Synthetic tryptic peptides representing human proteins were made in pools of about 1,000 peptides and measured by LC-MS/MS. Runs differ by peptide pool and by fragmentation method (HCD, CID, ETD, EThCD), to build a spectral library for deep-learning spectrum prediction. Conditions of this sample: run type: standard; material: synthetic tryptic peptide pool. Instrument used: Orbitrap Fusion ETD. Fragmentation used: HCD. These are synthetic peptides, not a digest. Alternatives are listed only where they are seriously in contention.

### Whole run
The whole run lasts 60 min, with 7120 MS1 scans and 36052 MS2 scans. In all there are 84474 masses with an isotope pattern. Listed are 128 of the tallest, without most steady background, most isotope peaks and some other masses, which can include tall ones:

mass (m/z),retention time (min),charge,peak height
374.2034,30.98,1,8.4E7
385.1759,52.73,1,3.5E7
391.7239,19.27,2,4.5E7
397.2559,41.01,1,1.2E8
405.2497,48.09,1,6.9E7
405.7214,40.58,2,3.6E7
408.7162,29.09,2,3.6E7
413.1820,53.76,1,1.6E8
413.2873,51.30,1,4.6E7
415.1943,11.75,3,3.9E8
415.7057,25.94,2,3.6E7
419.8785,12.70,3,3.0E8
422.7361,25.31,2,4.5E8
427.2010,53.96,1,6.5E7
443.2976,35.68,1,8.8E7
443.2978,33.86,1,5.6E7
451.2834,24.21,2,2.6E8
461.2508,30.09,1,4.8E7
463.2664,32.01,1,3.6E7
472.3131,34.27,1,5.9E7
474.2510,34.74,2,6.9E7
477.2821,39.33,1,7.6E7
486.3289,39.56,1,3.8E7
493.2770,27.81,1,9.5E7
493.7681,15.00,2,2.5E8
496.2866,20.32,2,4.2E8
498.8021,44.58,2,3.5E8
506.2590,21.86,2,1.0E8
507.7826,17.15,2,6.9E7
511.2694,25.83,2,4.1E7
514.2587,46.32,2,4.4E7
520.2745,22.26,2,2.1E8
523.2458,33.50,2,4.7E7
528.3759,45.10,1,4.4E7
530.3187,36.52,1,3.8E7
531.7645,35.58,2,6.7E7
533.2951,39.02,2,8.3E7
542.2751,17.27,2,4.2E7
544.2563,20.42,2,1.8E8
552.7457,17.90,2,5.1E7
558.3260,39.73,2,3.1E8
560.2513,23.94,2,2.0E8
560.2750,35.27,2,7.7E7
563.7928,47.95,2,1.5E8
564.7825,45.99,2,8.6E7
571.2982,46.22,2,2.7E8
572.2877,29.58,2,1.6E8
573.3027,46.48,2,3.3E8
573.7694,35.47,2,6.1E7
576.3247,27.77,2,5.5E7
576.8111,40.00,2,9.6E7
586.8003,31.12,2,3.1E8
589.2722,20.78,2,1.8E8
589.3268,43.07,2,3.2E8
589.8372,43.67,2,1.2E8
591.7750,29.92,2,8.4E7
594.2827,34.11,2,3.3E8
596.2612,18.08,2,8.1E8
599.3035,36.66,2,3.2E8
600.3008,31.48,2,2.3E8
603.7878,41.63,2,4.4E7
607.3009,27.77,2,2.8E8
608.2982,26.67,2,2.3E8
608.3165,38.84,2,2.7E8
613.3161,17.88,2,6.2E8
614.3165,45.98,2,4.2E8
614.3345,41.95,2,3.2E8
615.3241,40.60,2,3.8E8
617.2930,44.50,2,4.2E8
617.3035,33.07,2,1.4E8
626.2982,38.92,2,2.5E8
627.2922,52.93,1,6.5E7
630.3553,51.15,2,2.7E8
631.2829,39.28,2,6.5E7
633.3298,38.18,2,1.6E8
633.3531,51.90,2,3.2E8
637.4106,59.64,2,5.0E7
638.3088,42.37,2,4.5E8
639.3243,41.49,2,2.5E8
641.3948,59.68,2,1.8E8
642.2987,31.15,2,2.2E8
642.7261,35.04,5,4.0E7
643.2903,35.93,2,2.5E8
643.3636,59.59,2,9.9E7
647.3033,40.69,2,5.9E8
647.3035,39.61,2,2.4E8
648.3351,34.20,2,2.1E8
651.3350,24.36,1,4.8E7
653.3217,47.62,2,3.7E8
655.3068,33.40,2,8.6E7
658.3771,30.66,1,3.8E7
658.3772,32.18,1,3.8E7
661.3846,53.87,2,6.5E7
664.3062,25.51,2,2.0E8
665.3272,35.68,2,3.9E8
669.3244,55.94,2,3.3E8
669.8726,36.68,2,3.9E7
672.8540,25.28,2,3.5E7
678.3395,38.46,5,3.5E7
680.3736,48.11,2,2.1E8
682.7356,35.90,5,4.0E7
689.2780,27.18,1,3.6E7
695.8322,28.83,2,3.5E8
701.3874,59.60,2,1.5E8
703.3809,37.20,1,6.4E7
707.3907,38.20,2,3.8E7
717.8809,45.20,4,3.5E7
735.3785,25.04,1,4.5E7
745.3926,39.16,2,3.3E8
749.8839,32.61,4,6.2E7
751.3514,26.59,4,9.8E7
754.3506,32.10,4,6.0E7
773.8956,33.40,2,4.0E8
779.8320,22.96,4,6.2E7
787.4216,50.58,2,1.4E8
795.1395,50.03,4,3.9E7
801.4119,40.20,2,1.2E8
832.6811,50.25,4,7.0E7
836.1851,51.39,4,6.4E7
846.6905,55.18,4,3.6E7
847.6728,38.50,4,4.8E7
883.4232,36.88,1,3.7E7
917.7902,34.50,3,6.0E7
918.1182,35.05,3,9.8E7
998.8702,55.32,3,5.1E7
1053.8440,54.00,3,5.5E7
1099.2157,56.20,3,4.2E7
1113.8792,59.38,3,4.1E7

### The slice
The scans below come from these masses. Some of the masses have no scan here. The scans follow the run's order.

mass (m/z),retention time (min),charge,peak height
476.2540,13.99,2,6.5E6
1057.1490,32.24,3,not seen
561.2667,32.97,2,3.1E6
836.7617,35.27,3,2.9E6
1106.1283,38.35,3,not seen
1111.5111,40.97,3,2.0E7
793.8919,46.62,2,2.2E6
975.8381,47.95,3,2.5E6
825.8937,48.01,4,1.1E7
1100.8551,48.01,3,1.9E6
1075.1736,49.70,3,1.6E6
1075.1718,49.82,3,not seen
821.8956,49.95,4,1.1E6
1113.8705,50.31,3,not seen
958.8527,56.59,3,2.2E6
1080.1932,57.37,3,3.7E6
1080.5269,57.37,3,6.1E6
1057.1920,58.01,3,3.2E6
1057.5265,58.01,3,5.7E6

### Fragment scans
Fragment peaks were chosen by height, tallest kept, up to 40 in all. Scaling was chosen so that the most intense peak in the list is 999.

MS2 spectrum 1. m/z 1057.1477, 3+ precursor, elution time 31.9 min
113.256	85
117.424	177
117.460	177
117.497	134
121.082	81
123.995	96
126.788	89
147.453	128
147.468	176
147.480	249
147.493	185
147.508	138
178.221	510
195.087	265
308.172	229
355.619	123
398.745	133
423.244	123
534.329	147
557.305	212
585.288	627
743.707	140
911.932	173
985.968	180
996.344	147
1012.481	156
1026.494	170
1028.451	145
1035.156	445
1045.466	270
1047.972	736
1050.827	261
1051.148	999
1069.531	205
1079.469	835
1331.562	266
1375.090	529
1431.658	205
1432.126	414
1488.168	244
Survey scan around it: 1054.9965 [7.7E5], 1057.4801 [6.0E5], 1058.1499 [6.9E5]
Top hit: GHILSGTSC(+57.02)VPLGQC(+57.02)GC(+57.02)TDPAGSYHPVGER
Estimated probability: 0.60
Other possibilities: -
Annotated peaks: {"b2": 195.087, "b3": 308.172, "y5": 557.305, "y11²⁺": 585.288, "b10": 1012.481, "precursor-H2O³⁺": 1051.148, "y20²⁺": 1079.469, "y25²⁺": 1331.562, "y26²⁺": 1375.090, "y27²⁺": 1431.658, "y28²⁺": 1488.168}

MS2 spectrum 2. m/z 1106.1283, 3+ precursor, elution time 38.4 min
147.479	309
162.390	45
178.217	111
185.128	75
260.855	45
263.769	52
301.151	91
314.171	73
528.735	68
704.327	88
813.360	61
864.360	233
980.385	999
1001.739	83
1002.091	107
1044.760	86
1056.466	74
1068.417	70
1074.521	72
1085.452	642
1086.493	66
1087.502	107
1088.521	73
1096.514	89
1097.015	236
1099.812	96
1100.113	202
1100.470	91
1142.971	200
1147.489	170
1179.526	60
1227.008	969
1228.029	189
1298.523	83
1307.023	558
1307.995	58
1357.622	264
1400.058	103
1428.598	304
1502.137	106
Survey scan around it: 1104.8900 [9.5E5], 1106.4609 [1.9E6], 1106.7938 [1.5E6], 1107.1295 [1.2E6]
Top hit: LAEFGGEC(+57.02)PADPLPC(+57.02)EELC(+57.02)DGDASC(+57.02)PQGHK
Estimated probability: 0.90
Other possibilities: -
Annotated peaks: {"b2": 185.128, "b3": 314.171, "y10²⁺": 528.735, "b7": 704.327, "y7": 813.360, "b8": 864.360, "y17²⁺": 980.385, "y27³⁺": 1001.739, "y28³⁺": 1044.760, "y10": 1056.466, "y19²⁺": 1085.452, "precursor-H2O³⁺": 1100.113, "precursor-NH3³⁺": 1100.470, "y20²⁺": 1142.971, "b11": 1147.489, "y22²⁺": 1227.008, "y23-NH3²⁺": 1298.523, "y23²⁺": 1307.023, "b13": 1357.622, "y25²⁺": 1400.058, "y26²⁺": 1428.598, "y27²⁺": 1502.137}

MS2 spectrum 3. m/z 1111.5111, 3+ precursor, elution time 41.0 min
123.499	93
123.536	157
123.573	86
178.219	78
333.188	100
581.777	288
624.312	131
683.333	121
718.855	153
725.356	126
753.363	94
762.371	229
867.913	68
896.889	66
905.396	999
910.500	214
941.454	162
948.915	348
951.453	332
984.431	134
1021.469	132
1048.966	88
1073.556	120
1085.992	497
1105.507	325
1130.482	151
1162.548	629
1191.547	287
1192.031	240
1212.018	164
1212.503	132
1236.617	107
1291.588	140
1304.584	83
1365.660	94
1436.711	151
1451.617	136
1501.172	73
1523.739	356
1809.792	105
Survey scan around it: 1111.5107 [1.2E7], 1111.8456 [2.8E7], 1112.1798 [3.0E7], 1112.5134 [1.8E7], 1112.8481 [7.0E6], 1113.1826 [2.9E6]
Top hit: VPTERDLVYYEASPNFC(+57.02)EPNPETGSFGTR
Estimated probability: 0.99
Other possibilities: -
Annotated peaks: {"y3": 333.188, "y11²⁺": 581.777, "y6": 624.312, "b11²⁺": 683.333, "b12²⁺": 718.855, "y7": 725.356, "b13-H2O²⁺": 753.363, "b13²⁺": 762.371, "b15²⁺": 867.913, "y16-NH3²⁺": 896.889, "y16²⁺": 905.396, "b8": 910.500, "b16²⁺": 941.454, "y17²⁺": 948.915, "y9": 951.453, "y18²⁺": 984.431, "b17²⁺": 1021.469, "b9": 1073.556, "b18²⁺": 1085.992, "precursor-H2O³⁺": 1105.507, "y20²⁺": 1130.482, "y11": 1162.548, "b20²⁺": 1191.547, "b20²⁺+i": 1192.031, "y21²⁺": 1212.018, "y21²⁺+i": 1212.503, "b10": 1236.617, "y12": 1291.588, "b22²⁺": 1304.584, "b11": 1365.660, "b12": 1436.711, "y13": 1451.617, "b13": 1523.739, "y16": 1809.792}

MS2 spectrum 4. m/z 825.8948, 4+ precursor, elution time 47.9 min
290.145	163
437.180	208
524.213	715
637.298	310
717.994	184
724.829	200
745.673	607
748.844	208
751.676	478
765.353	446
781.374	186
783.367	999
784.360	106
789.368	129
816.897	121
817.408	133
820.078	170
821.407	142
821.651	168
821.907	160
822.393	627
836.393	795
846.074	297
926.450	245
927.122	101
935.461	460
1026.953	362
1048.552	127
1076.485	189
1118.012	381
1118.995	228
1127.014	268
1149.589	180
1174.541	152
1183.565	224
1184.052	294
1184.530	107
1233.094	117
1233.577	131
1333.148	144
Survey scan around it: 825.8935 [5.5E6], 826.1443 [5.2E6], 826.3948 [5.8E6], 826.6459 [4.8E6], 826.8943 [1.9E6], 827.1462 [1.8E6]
Top hit: HLYFLHYEYEPAADSTDVTLVAQLSM(+15.99)DR
Estimated probability: 0.90
Other possibilities: -
Annotated peaks: {"y2": 290.145, "y3": 437.180, "y4": 524.213, "y5": 637.298, "b18³⁺": 717.994, "b19³⁺": 751.676, "y6": 765.353, "b20³⁺": 789.368, "b21³⁺": 822.393, "y7": 836.393, "b22³⁺": 846.074, "b24³⁺": 926.450, "y8": 935.461, "b17²⁺": 1026.953, "y9": 1048.552, "b18²⁺": 1076.485, "b19-H2O²⁺": 1118.012, "b19²⁺": 1127.014, "y10": 1149.589, "b20-H2O²⁺": 1174.541, "b20²⁺": 1183.565, "b20²⁺+i": 1184.052, "b21²⁺": 1233.094, "b21²⁺+i": 1233.577}

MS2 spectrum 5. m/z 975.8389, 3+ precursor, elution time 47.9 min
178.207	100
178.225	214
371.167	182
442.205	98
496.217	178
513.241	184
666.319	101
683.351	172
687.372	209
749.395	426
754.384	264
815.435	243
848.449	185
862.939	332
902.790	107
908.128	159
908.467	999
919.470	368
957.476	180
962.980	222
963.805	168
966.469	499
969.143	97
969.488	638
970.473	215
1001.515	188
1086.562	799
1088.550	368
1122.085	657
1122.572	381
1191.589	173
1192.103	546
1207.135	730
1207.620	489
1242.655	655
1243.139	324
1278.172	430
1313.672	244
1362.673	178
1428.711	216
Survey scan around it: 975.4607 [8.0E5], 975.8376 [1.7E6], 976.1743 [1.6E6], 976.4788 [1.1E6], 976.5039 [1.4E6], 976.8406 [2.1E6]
Top hit: NANAAAGLAPEHIPTPGAALSWQAAIDAAR
Estimated probability: 0.90
Other possibilities: -
Annotated peaks: {"b4": 371.167, "b5": 442.205, "b6-NH3": 496.217, "b6": 513.241, "b8-NH3": 666.319, "b8": 683.351, "y7": 687.372, "y15²⁺": 749.395, "b9": 754.384, "y8": 815.435, "y17²⁺": 848.449, "b19²⁺": 862.939, "b20²⁺": 919.470, "y9": 1001.515, "y21²⁺": 1086.562, "y10": 1088.550, "y22²⁺": 1122.085, "y22²⁺+i": 1122.572, "y24²⁺": 1207.135, "y24²⁺+i": 1207.620, "y25²⁺": 1242.655, "y25²⁺+i": 1243.139, "y26²⁺": 1278.172, "y27²⁺": 1313.672, "b15": 1428.711}

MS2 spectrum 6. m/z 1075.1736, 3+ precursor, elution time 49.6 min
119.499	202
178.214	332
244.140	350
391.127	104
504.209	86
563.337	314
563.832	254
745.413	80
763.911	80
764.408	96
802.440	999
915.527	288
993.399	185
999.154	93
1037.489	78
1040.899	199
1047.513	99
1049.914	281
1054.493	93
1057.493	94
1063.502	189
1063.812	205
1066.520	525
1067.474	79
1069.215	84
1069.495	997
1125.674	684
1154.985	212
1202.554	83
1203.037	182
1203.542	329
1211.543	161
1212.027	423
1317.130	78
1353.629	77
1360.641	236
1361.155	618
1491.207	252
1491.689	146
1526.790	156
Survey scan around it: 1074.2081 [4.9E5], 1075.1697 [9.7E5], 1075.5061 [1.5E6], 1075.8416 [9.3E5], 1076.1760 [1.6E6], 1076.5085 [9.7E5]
Top hit: ETC(+57.02)ISNDFYSHM(+15.99)PVGETNPLIGSLLQER
Estimated probability: 0.90
Other possibilities: -
Annotated peaks: {"b3": 391.127, "b4": 504.209, "y10²⁺": 563.337, "y10²⁺+i": 563.832, "y6": 745.413, "y14²⁺": 763.911, "y14²⁺+i": 764.408, "y7": 802.440, "y8": 915.527, "b18-H2O²⁺": 1040.899, "y19²⁺": 1047.513, "b18²⁺": 1049.914, "precursor-NH3³⁺": 1069.495, "y10": 1125.674, "b20²⁺": 1154.985, "b21-H2O²⁺": 1202.554, "b21-NH3²⁺": 1203.037, "b21-NH3²⁺+i": 1203.542, "b21²⁺": 1211.543, "b21²⁺+i": 1212.027, "y23²⁺": 1317.130, "y24²⁺": 1360.641, "y24²⁺+i": 1361.155, "y14": 1526.790}

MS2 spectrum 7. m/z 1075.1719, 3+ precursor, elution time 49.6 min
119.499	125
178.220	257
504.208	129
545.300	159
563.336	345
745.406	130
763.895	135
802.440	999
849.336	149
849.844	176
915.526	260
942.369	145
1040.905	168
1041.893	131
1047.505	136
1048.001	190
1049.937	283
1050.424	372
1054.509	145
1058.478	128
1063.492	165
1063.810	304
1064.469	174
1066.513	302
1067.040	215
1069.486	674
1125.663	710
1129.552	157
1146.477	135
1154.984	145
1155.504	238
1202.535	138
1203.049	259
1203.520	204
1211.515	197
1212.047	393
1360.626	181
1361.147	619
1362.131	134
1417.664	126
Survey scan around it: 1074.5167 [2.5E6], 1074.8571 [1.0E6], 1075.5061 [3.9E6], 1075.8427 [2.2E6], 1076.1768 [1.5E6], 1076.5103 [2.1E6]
Same precursor as scan 6 and at about the same time. Recurring here: that scan's y6, y7, y8, y10, y10²⁺, y14²⁺, y19²⁺ and y24²⁺.
Top hit: ETC(+57.02)ISNDFYSHM(+15.99)PVGETNPLIGSLLQER
Estimated probability: 0.90
Other possibilities: -
Annotated peaks: {"b4": 504.208, "y4": 545.300, "y10²⁺": 563.336, "y6": 745.406, "y14²⁺": 763.895, "y7": 802.440, "b14²⁺": 849.336, "b14²⁺+i": 849.844, "y8": 915.526, "b16²⁺": 942.369, "b18-H2O²⁺": 1040.905, "y19²⁺": 1047.505, "y19²⁺+i": 1048.001, "b18²⁺": 1049.937, "b18²⁺+i": 1050.424, "precursor-NH3³⁺": 1069.486, "y10": 1125.663, "b20-NH3²⁺": 1146.477, "b20²⁺": 1154.984, "b20²⁺+i": 1155.504, "b21-H2O²⁺": 1202.535, "b21-NH3²⁺": 1203.049, "b21²⁺": 1211.515, "y24²⁺": 1360.626}

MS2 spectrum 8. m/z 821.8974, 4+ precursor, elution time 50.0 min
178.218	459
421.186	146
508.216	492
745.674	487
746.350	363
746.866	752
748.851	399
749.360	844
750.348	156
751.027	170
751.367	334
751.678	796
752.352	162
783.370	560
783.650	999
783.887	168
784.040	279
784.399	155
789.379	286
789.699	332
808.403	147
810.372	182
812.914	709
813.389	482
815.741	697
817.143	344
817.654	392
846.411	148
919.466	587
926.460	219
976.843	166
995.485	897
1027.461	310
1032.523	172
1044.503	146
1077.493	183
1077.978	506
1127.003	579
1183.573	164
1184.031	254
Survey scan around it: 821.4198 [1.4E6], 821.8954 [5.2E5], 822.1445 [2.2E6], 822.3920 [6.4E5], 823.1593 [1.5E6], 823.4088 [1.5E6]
Against scan 4, this peptide measures about 15.99 Da lighter. Recurring here: that scan's b19²⁺, b19³⁺, b20²⁺, b20³⁺ and b24³⁺. Moved by the same mass: that scan's y3 to 421.186, y4 to 508.216, y6 to 749.360, y8 to 919.466.
Top hit: HLYFLHYEYEPAADSTDVTLVAQLSMDR
Estimated probability: 0.55
Other possibilities: -
Annotated peaks: {"y3": 421.186, "y4": 508.216, "b11²⁺": 746.866, "y6": 749.360, "b19³⁺": 751.678, "b20³⁺": 789.379, "precursor-NH3⁴⁺": 817.654, "y8": 919.466, "b24³⁺": 926.460, "y9": 1032.523, "b19²⁺": 1127.003, "b20²⁺": 1183.573}

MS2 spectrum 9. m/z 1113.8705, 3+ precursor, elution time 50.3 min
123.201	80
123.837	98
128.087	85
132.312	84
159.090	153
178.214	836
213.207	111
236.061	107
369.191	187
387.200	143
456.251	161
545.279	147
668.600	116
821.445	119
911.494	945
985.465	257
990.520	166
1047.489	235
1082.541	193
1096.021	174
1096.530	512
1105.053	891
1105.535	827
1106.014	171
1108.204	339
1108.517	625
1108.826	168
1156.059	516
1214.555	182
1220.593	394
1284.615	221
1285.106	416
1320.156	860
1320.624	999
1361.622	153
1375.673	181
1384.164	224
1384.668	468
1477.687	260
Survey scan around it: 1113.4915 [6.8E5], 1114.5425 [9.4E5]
Top hit: LSWWQAQESC(+57.02)EQQFGHLALQ(+0.98)PPDGVLASR
Estimated probability: 0.35
Other possibilities: LSWWQAQESC(+57.02)EQQ(+0.98)FGHLALQPPDGVLASR (0.25); LSWWQAQESC(+57.02)EQ(+0.98)QFGHLALQPPDGVLASR (0.25)
Annotated peaks under the best match: {"immonium W": 159.090, "b3-H2O": 369.191, "b3": 387.200, "y9²⁺": 456.251, "y9": 911.494, "precursor-NH3³⁺": 1108.204, "y21²⁺": 1156.059, "y22²⁺": 1220.593, "y23²⁺": 1284.615, "y23²⁺+i": 1285.106, "y25²⁺": 1384.164, "y25²⁺+i": 1384.668}

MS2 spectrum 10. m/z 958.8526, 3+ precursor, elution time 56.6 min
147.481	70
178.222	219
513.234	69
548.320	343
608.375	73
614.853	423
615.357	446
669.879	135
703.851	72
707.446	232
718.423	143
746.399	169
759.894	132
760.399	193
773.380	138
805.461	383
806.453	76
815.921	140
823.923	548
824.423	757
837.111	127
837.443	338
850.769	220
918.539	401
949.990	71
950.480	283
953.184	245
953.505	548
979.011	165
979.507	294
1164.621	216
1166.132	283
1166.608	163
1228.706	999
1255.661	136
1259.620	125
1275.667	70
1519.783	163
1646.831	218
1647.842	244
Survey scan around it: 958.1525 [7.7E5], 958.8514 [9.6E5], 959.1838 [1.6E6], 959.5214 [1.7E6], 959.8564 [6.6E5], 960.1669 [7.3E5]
Top hit: PGASAEFIDKLEFIQPNVISGIPIYR
Estimated probability: 0.90
Other possibilities: -
Annotated peaks: {"b6": 513.234, "y4": 548.320, "y11²⁺": 614.853, "y11²⁺+i": 615.357, "y12-H2O²⁺": 669.879, "y6": 718.423, "b14²⁺": 759.894, "b14²⁺+i": 760.399, "b8": 773.380, "y7": 805.461, "y7+i": 806.453, "b15²⁺": 823.923, "b15²⁺+i": 824.423, "y8": 918.539, "precursor-NH3³⁺": 953.184, "precursor-NH3³⁺+i": 953.505, "b18²⁺": 979.011, "b18²⁺+i": 979.507, "y11": 1228.706, "b15": 1646.831, "b15+i": 1647.842}

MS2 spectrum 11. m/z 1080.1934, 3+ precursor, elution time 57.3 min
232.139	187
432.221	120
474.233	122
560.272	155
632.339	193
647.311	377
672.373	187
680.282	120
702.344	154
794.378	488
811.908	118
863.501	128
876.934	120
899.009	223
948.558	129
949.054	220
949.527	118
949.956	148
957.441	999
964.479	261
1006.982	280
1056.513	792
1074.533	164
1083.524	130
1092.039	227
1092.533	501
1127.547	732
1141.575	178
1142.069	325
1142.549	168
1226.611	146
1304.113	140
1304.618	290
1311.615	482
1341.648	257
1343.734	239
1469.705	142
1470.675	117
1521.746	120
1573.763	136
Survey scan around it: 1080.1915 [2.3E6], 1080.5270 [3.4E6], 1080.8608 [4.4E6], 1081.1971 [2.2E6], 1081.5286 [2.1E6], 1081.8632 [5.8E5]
Top hit: AATFQLPGHQEMPLTFQDVAVYFSQAEGR
Estimated probability: 0.99
Other possibilities: -
Annotated peaks: {"y2": 232.139, "y4": 432.221, "y5": 560.272, "b6": 632.339, "y6": 647.311, "internal PGHQEM": 680.282, "internal PLTFQD": 702.344, "y7": 794.378, "b15²⁺": 811.908, "b16-NH3²⁺": 876.934, "y8": 957.441, "y17²⁺": 964.479, "b18²⁺": 1006.982, "y9": 1056.513, "precursor-NH3³⁺": 1074.533, "b20-NH3²⁺": 1083.524, "b20²⁺": 1092.039, "b20²⁺+i": 1092.533, "y10": 1127.547, "b21²⁺": 1141.575, "b21²⁺+i": 1142.069, "y11": 1226.611, "y23²⁺": 1304.113, "y23²⁺+i": 1304.618, "b12": 1311.615, "y12": 1341.648, "y13": 1469.705, "b14": 1521.746}

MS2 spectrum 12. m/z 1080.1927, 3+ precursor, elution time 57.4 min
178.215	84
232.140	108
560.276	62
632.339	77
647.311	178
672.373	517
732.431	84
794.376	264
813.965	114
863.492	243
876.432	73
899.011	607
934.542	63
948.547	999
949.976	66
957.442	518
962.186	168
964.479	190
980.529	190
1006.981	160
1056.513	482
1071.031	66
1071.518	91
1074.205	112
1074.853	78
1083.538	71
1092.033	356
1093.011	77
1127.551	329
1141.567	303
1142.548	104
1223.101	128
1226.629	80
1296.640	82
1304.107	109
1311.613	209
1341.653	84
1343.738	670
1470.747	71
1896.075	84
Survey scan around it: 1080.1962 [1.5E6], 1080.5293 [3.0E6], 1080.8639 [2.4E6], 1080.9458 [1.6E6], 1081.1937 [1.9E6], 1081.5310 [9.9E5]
The same precursor as scan 11 and at about the same time. Shared peaks include scan 11's y7, y8, y9, y10, y11, y12, y17²⁺ and y23²⁺.
Top hit: AATFQLPGHQEMPLTFQDVAVYFSQAEGR
Estimated probability: 0.90
Other possibilities: -
Annotated peaks: {"y2": 232.140, "y5": 560.276, "b6": 632.339, "y6": 647.311, "y7": 794.376, "b16-H2O²⁺": 876.432, "y8": 957.442, "y17²⁺": 964.479, "b18²⁺": 1006.981, "y9": 1056.513, "precursor-H2O³⁺": 1074.205, "b20²⁺": 1092.033, "y10": 1127.551, "b21²⁺": 1141.567, "b22²⁺": 1223.101, "y11": 1226.629, "b23²⁺": 1296.640, "y23²⁺": 1304.107, "b12": 1311.613, "y12": 1341.653}

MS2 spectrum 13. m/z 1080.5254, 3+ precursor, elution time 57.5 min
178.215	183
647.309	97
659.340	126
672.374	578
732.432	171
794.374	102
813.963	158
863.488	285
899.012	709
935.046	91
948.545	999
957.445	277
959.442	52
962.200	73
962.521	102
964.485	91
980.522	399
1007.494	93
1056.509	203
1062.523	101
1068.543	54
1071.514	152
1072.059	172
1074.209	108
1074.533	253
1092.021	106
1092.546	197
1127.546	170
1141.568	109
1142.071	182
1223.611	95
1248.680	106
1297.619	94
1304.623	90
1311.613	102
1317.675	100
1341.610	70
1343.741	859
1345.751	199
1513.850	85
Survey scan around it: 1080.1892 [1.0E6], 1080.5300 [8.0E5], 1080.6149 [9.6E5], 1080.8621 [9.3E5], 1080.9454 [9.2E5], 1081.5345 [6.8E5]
Top hit: AATFQLPGHQEMPLTFQDVAVYFSQAEGR at M+1
Estimated probability: 0.80
Other possibilities: -
Annotated peaks: {"y6": 647.309, "y7": 794.374, "y8": 957.445, "y17²⁺": 964.485, "y9": 1056.509, "precursor-H2O³⁺": 1074.209, "precursor-NH3³⁺": 1074.533, "b20²⁺": 1092.021, "y10": 1127.546, "b21²⁺": 1141.568, "b21²⁺+i": 1142.071, "b12": 1311.613}

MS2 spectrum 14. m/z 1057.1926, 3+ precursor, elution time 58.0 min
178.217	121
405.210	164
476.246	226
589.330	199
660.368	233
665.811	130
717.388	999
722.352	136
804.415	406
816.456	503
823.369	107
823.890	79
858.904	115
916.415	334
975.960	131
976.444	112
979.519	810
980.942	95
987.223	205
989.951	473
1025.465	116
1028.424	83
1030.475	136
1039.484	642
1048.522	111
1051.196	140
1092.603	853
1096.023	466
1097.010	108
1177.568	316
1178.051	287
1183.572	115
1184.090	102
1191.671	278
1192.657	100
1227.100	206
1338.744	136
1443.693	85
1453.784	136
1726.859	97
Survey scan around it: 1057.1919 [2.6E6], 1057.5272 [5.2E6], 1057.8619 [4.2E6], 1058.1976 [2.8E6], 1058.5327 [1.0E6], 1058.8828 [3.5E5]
Top hit: WPHGAVGVPDQEGISDADFVLYVGALATER
Estimated probability: 0.98
Other possibilities: -
Annotated peaks: {"y3": 405.210, "y4": 476.246, "y5": 589.330, "y6": 660.368, "b13²⁺": 665.811, "y7": 717.388, "b14²⁺": 722.352, "b8": 804.415, "y8": 816.456, "b17²⁺": 858.904, "b18²⁺": 916.415, "y9": 979.519, "b19-H2O²⁺": 980.942, "b19²⁺": 989.951, "b20-H2O²⁺": 1030.475, "b20²⁺": 1039.484, "precursor-H2O³⁺": 1051.196, "y10": 1092.603, "b21²⁺": 1096.023, "b22²⁺": 1177.568, "b22²⁺+i": 1178.051, "y22²⁺": 1183.572, "y22²⁺+i": 1184.090, "y11": 1191.671, "y11+i": 1192.657, "b23²⁺": 1227.100, "y12": 1338.744, "b14": 1443.693, "y16": 1726.859}

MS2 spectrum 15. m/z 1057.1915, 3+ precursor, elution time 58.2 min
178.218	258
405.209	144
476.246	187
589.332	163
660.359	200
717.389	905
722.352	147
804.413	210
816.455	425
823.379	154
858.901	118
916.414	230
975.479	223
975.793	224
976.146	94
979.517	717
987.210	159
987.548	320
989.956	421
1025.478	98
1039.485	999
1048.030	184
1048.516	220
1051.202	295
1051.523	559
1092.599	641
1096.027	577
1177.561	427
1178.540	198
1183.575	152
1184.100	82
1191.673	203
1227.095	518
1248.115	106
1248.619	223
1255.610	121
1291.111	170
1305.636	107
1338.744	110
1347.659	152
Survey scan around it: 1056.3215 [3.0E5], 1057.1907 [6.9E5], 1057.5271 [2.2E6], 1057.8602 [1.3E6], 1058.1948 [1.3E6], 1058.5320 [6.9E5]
The same precursor as scan 14 and at about the same time. The peaks in common include that scan's y6, y7, y8, y9, y10, y11, y12 and y22²⁺.
Top hit: WPHGAVGVPDQEGISDADFVLYVGALATER
Estimated probability: 0.90
Other possibilities: -
Annotated peaks: {"y3": 405.209, "y4": 476.246, "y5": 589.332, "y6": 660.359, "y7": 717.389, "b14²⁺": 722.352, "b8": 804.413, "y8": 816.455, "b16²⁺": 823.379, "b17²⁺": 858.901, "b18²⁺": 916.414, "y9": 979.517, "b19²⁺": 989.956, "b20²⁺": 1039.485, "precursor-H2O³⁺": 1051.202, "precursor-NH3³⁺": 1051.523, "y10": 1092.599, "b21²⁺": 1096.027, "b22²⁺": 1177.561, "y22²⁺": 1183.575, "y11": 1191.673, "b23²⁺": 1227.095, "b24²⁺": 1255.610, "b25²⁺": 1291.111, "y12": 1338.744, "b26²⁺": 1347.659}

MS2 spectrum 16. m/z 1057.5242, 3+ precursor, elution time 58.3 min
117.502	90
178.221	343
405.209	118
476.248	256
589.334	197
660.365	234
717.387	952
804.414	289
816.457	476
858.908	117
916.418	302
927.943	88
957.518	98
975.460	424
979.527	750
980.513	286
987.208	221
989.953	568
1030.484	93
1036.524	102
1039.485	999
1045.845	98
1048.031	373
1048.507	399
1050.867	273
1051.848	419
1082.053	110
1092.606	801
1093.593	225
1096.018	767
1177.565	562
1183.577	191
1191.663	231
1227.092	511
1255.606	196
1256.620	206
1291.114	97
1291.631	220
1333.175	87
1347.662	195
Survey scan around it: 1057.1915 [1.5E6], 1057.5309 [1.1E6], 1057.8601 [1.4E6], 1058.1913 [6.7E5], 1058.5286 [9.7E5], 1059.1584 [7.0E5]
Top hit: WPHGAVGVPDQEGISDADFVLYVGALATER at M+1
Estimated probability: 0.90
Other possibilities: -
Annotated peaks: {"y3": 405.209, "y4": 476.248, "y5": 589.334, "y6": 660.365, "y7": 717.387, "b8": 804.414, "y8": 816.457, "b17²⁺": 858.908, "b18²⁺": 916.418, "y9": 979.527, "b19²⁺": 989.953, "b20-H2O²⁺": 1030.484, "b20²⁺": 1039.485, "y10": 1092.606, "y10+i": 1093.593, "b21²⁺": 1096.018, "b22²⁺": 1177.565, "y22²⁺": 1183.577, "y11": 1191.663, "b23²⁺": 1227.092, "b24²⁺": 1255.606, "b25²⁺": 1291.114, "b25²⁺+i": 1291.631, "b26²⁺": 1347.662}

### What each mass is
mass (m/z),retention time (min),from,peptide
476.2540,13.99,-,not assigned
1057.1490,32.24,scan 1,GHILSGTSC(+57.02)VPLGQC(+57.02)GC(+57.02)TDPAGSYHPVGER (uncertain)
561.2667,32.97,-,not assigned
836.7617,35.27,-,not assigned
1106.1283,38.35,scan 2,LAEFGGEC(+57.02)PADPLPC(+57.02)EELC(+57.02)DGDASC(+57.02)PQGHK
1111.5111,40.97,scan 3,VPTERDLVYYEASPNFC(+57.02)EPNPETGSFGTR
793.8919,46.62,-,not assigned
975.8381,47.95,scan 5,NANAAAGLAPEHIPTPGAALSWQAAIDAAR
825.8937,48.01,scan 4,HLYFLHYEYEPAADSTDVTLVAQLSM(+15.99)DR
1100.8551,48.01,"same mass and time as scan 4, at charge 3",HLYFLHYEYEPAADSTDVTLVAQLSM(+15.99)DR
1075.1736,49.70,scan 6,ETC(+57.02)ISNDFYSHM(+15.99)PVGETNPLIGSLLQER
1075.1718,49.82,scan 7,ETC(+57.02)ISNDFYSHM(+15.99)PVGETNPLIGSLLQER
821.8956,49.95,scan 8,HLYFLHYEYEPAADSTDVTLVAQLSMDR (uncertain)
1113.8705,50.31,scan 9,LSWWQAQESC(+57.02)EQQFGHLALQ(+0.98)PPDGVLASR (site uncertain)
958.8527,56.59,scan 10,PGASAEFIDKLEFIQPNVISGIPIYR
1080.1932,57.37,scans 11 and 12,AATFQLPGHQEMPLTFQDVAVYFSQAEGR
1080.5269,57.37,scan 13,AATFQLPGHQEMPLTFQDVAVYFSQAEGR at M+1 (uncertain)
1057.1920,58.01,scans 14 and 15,WPHGAVGVPDQEGISDADFVLYVGALATER
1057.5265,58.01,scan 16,WPHGAVGVPDQEGISDADFVLYVGALATER at M+1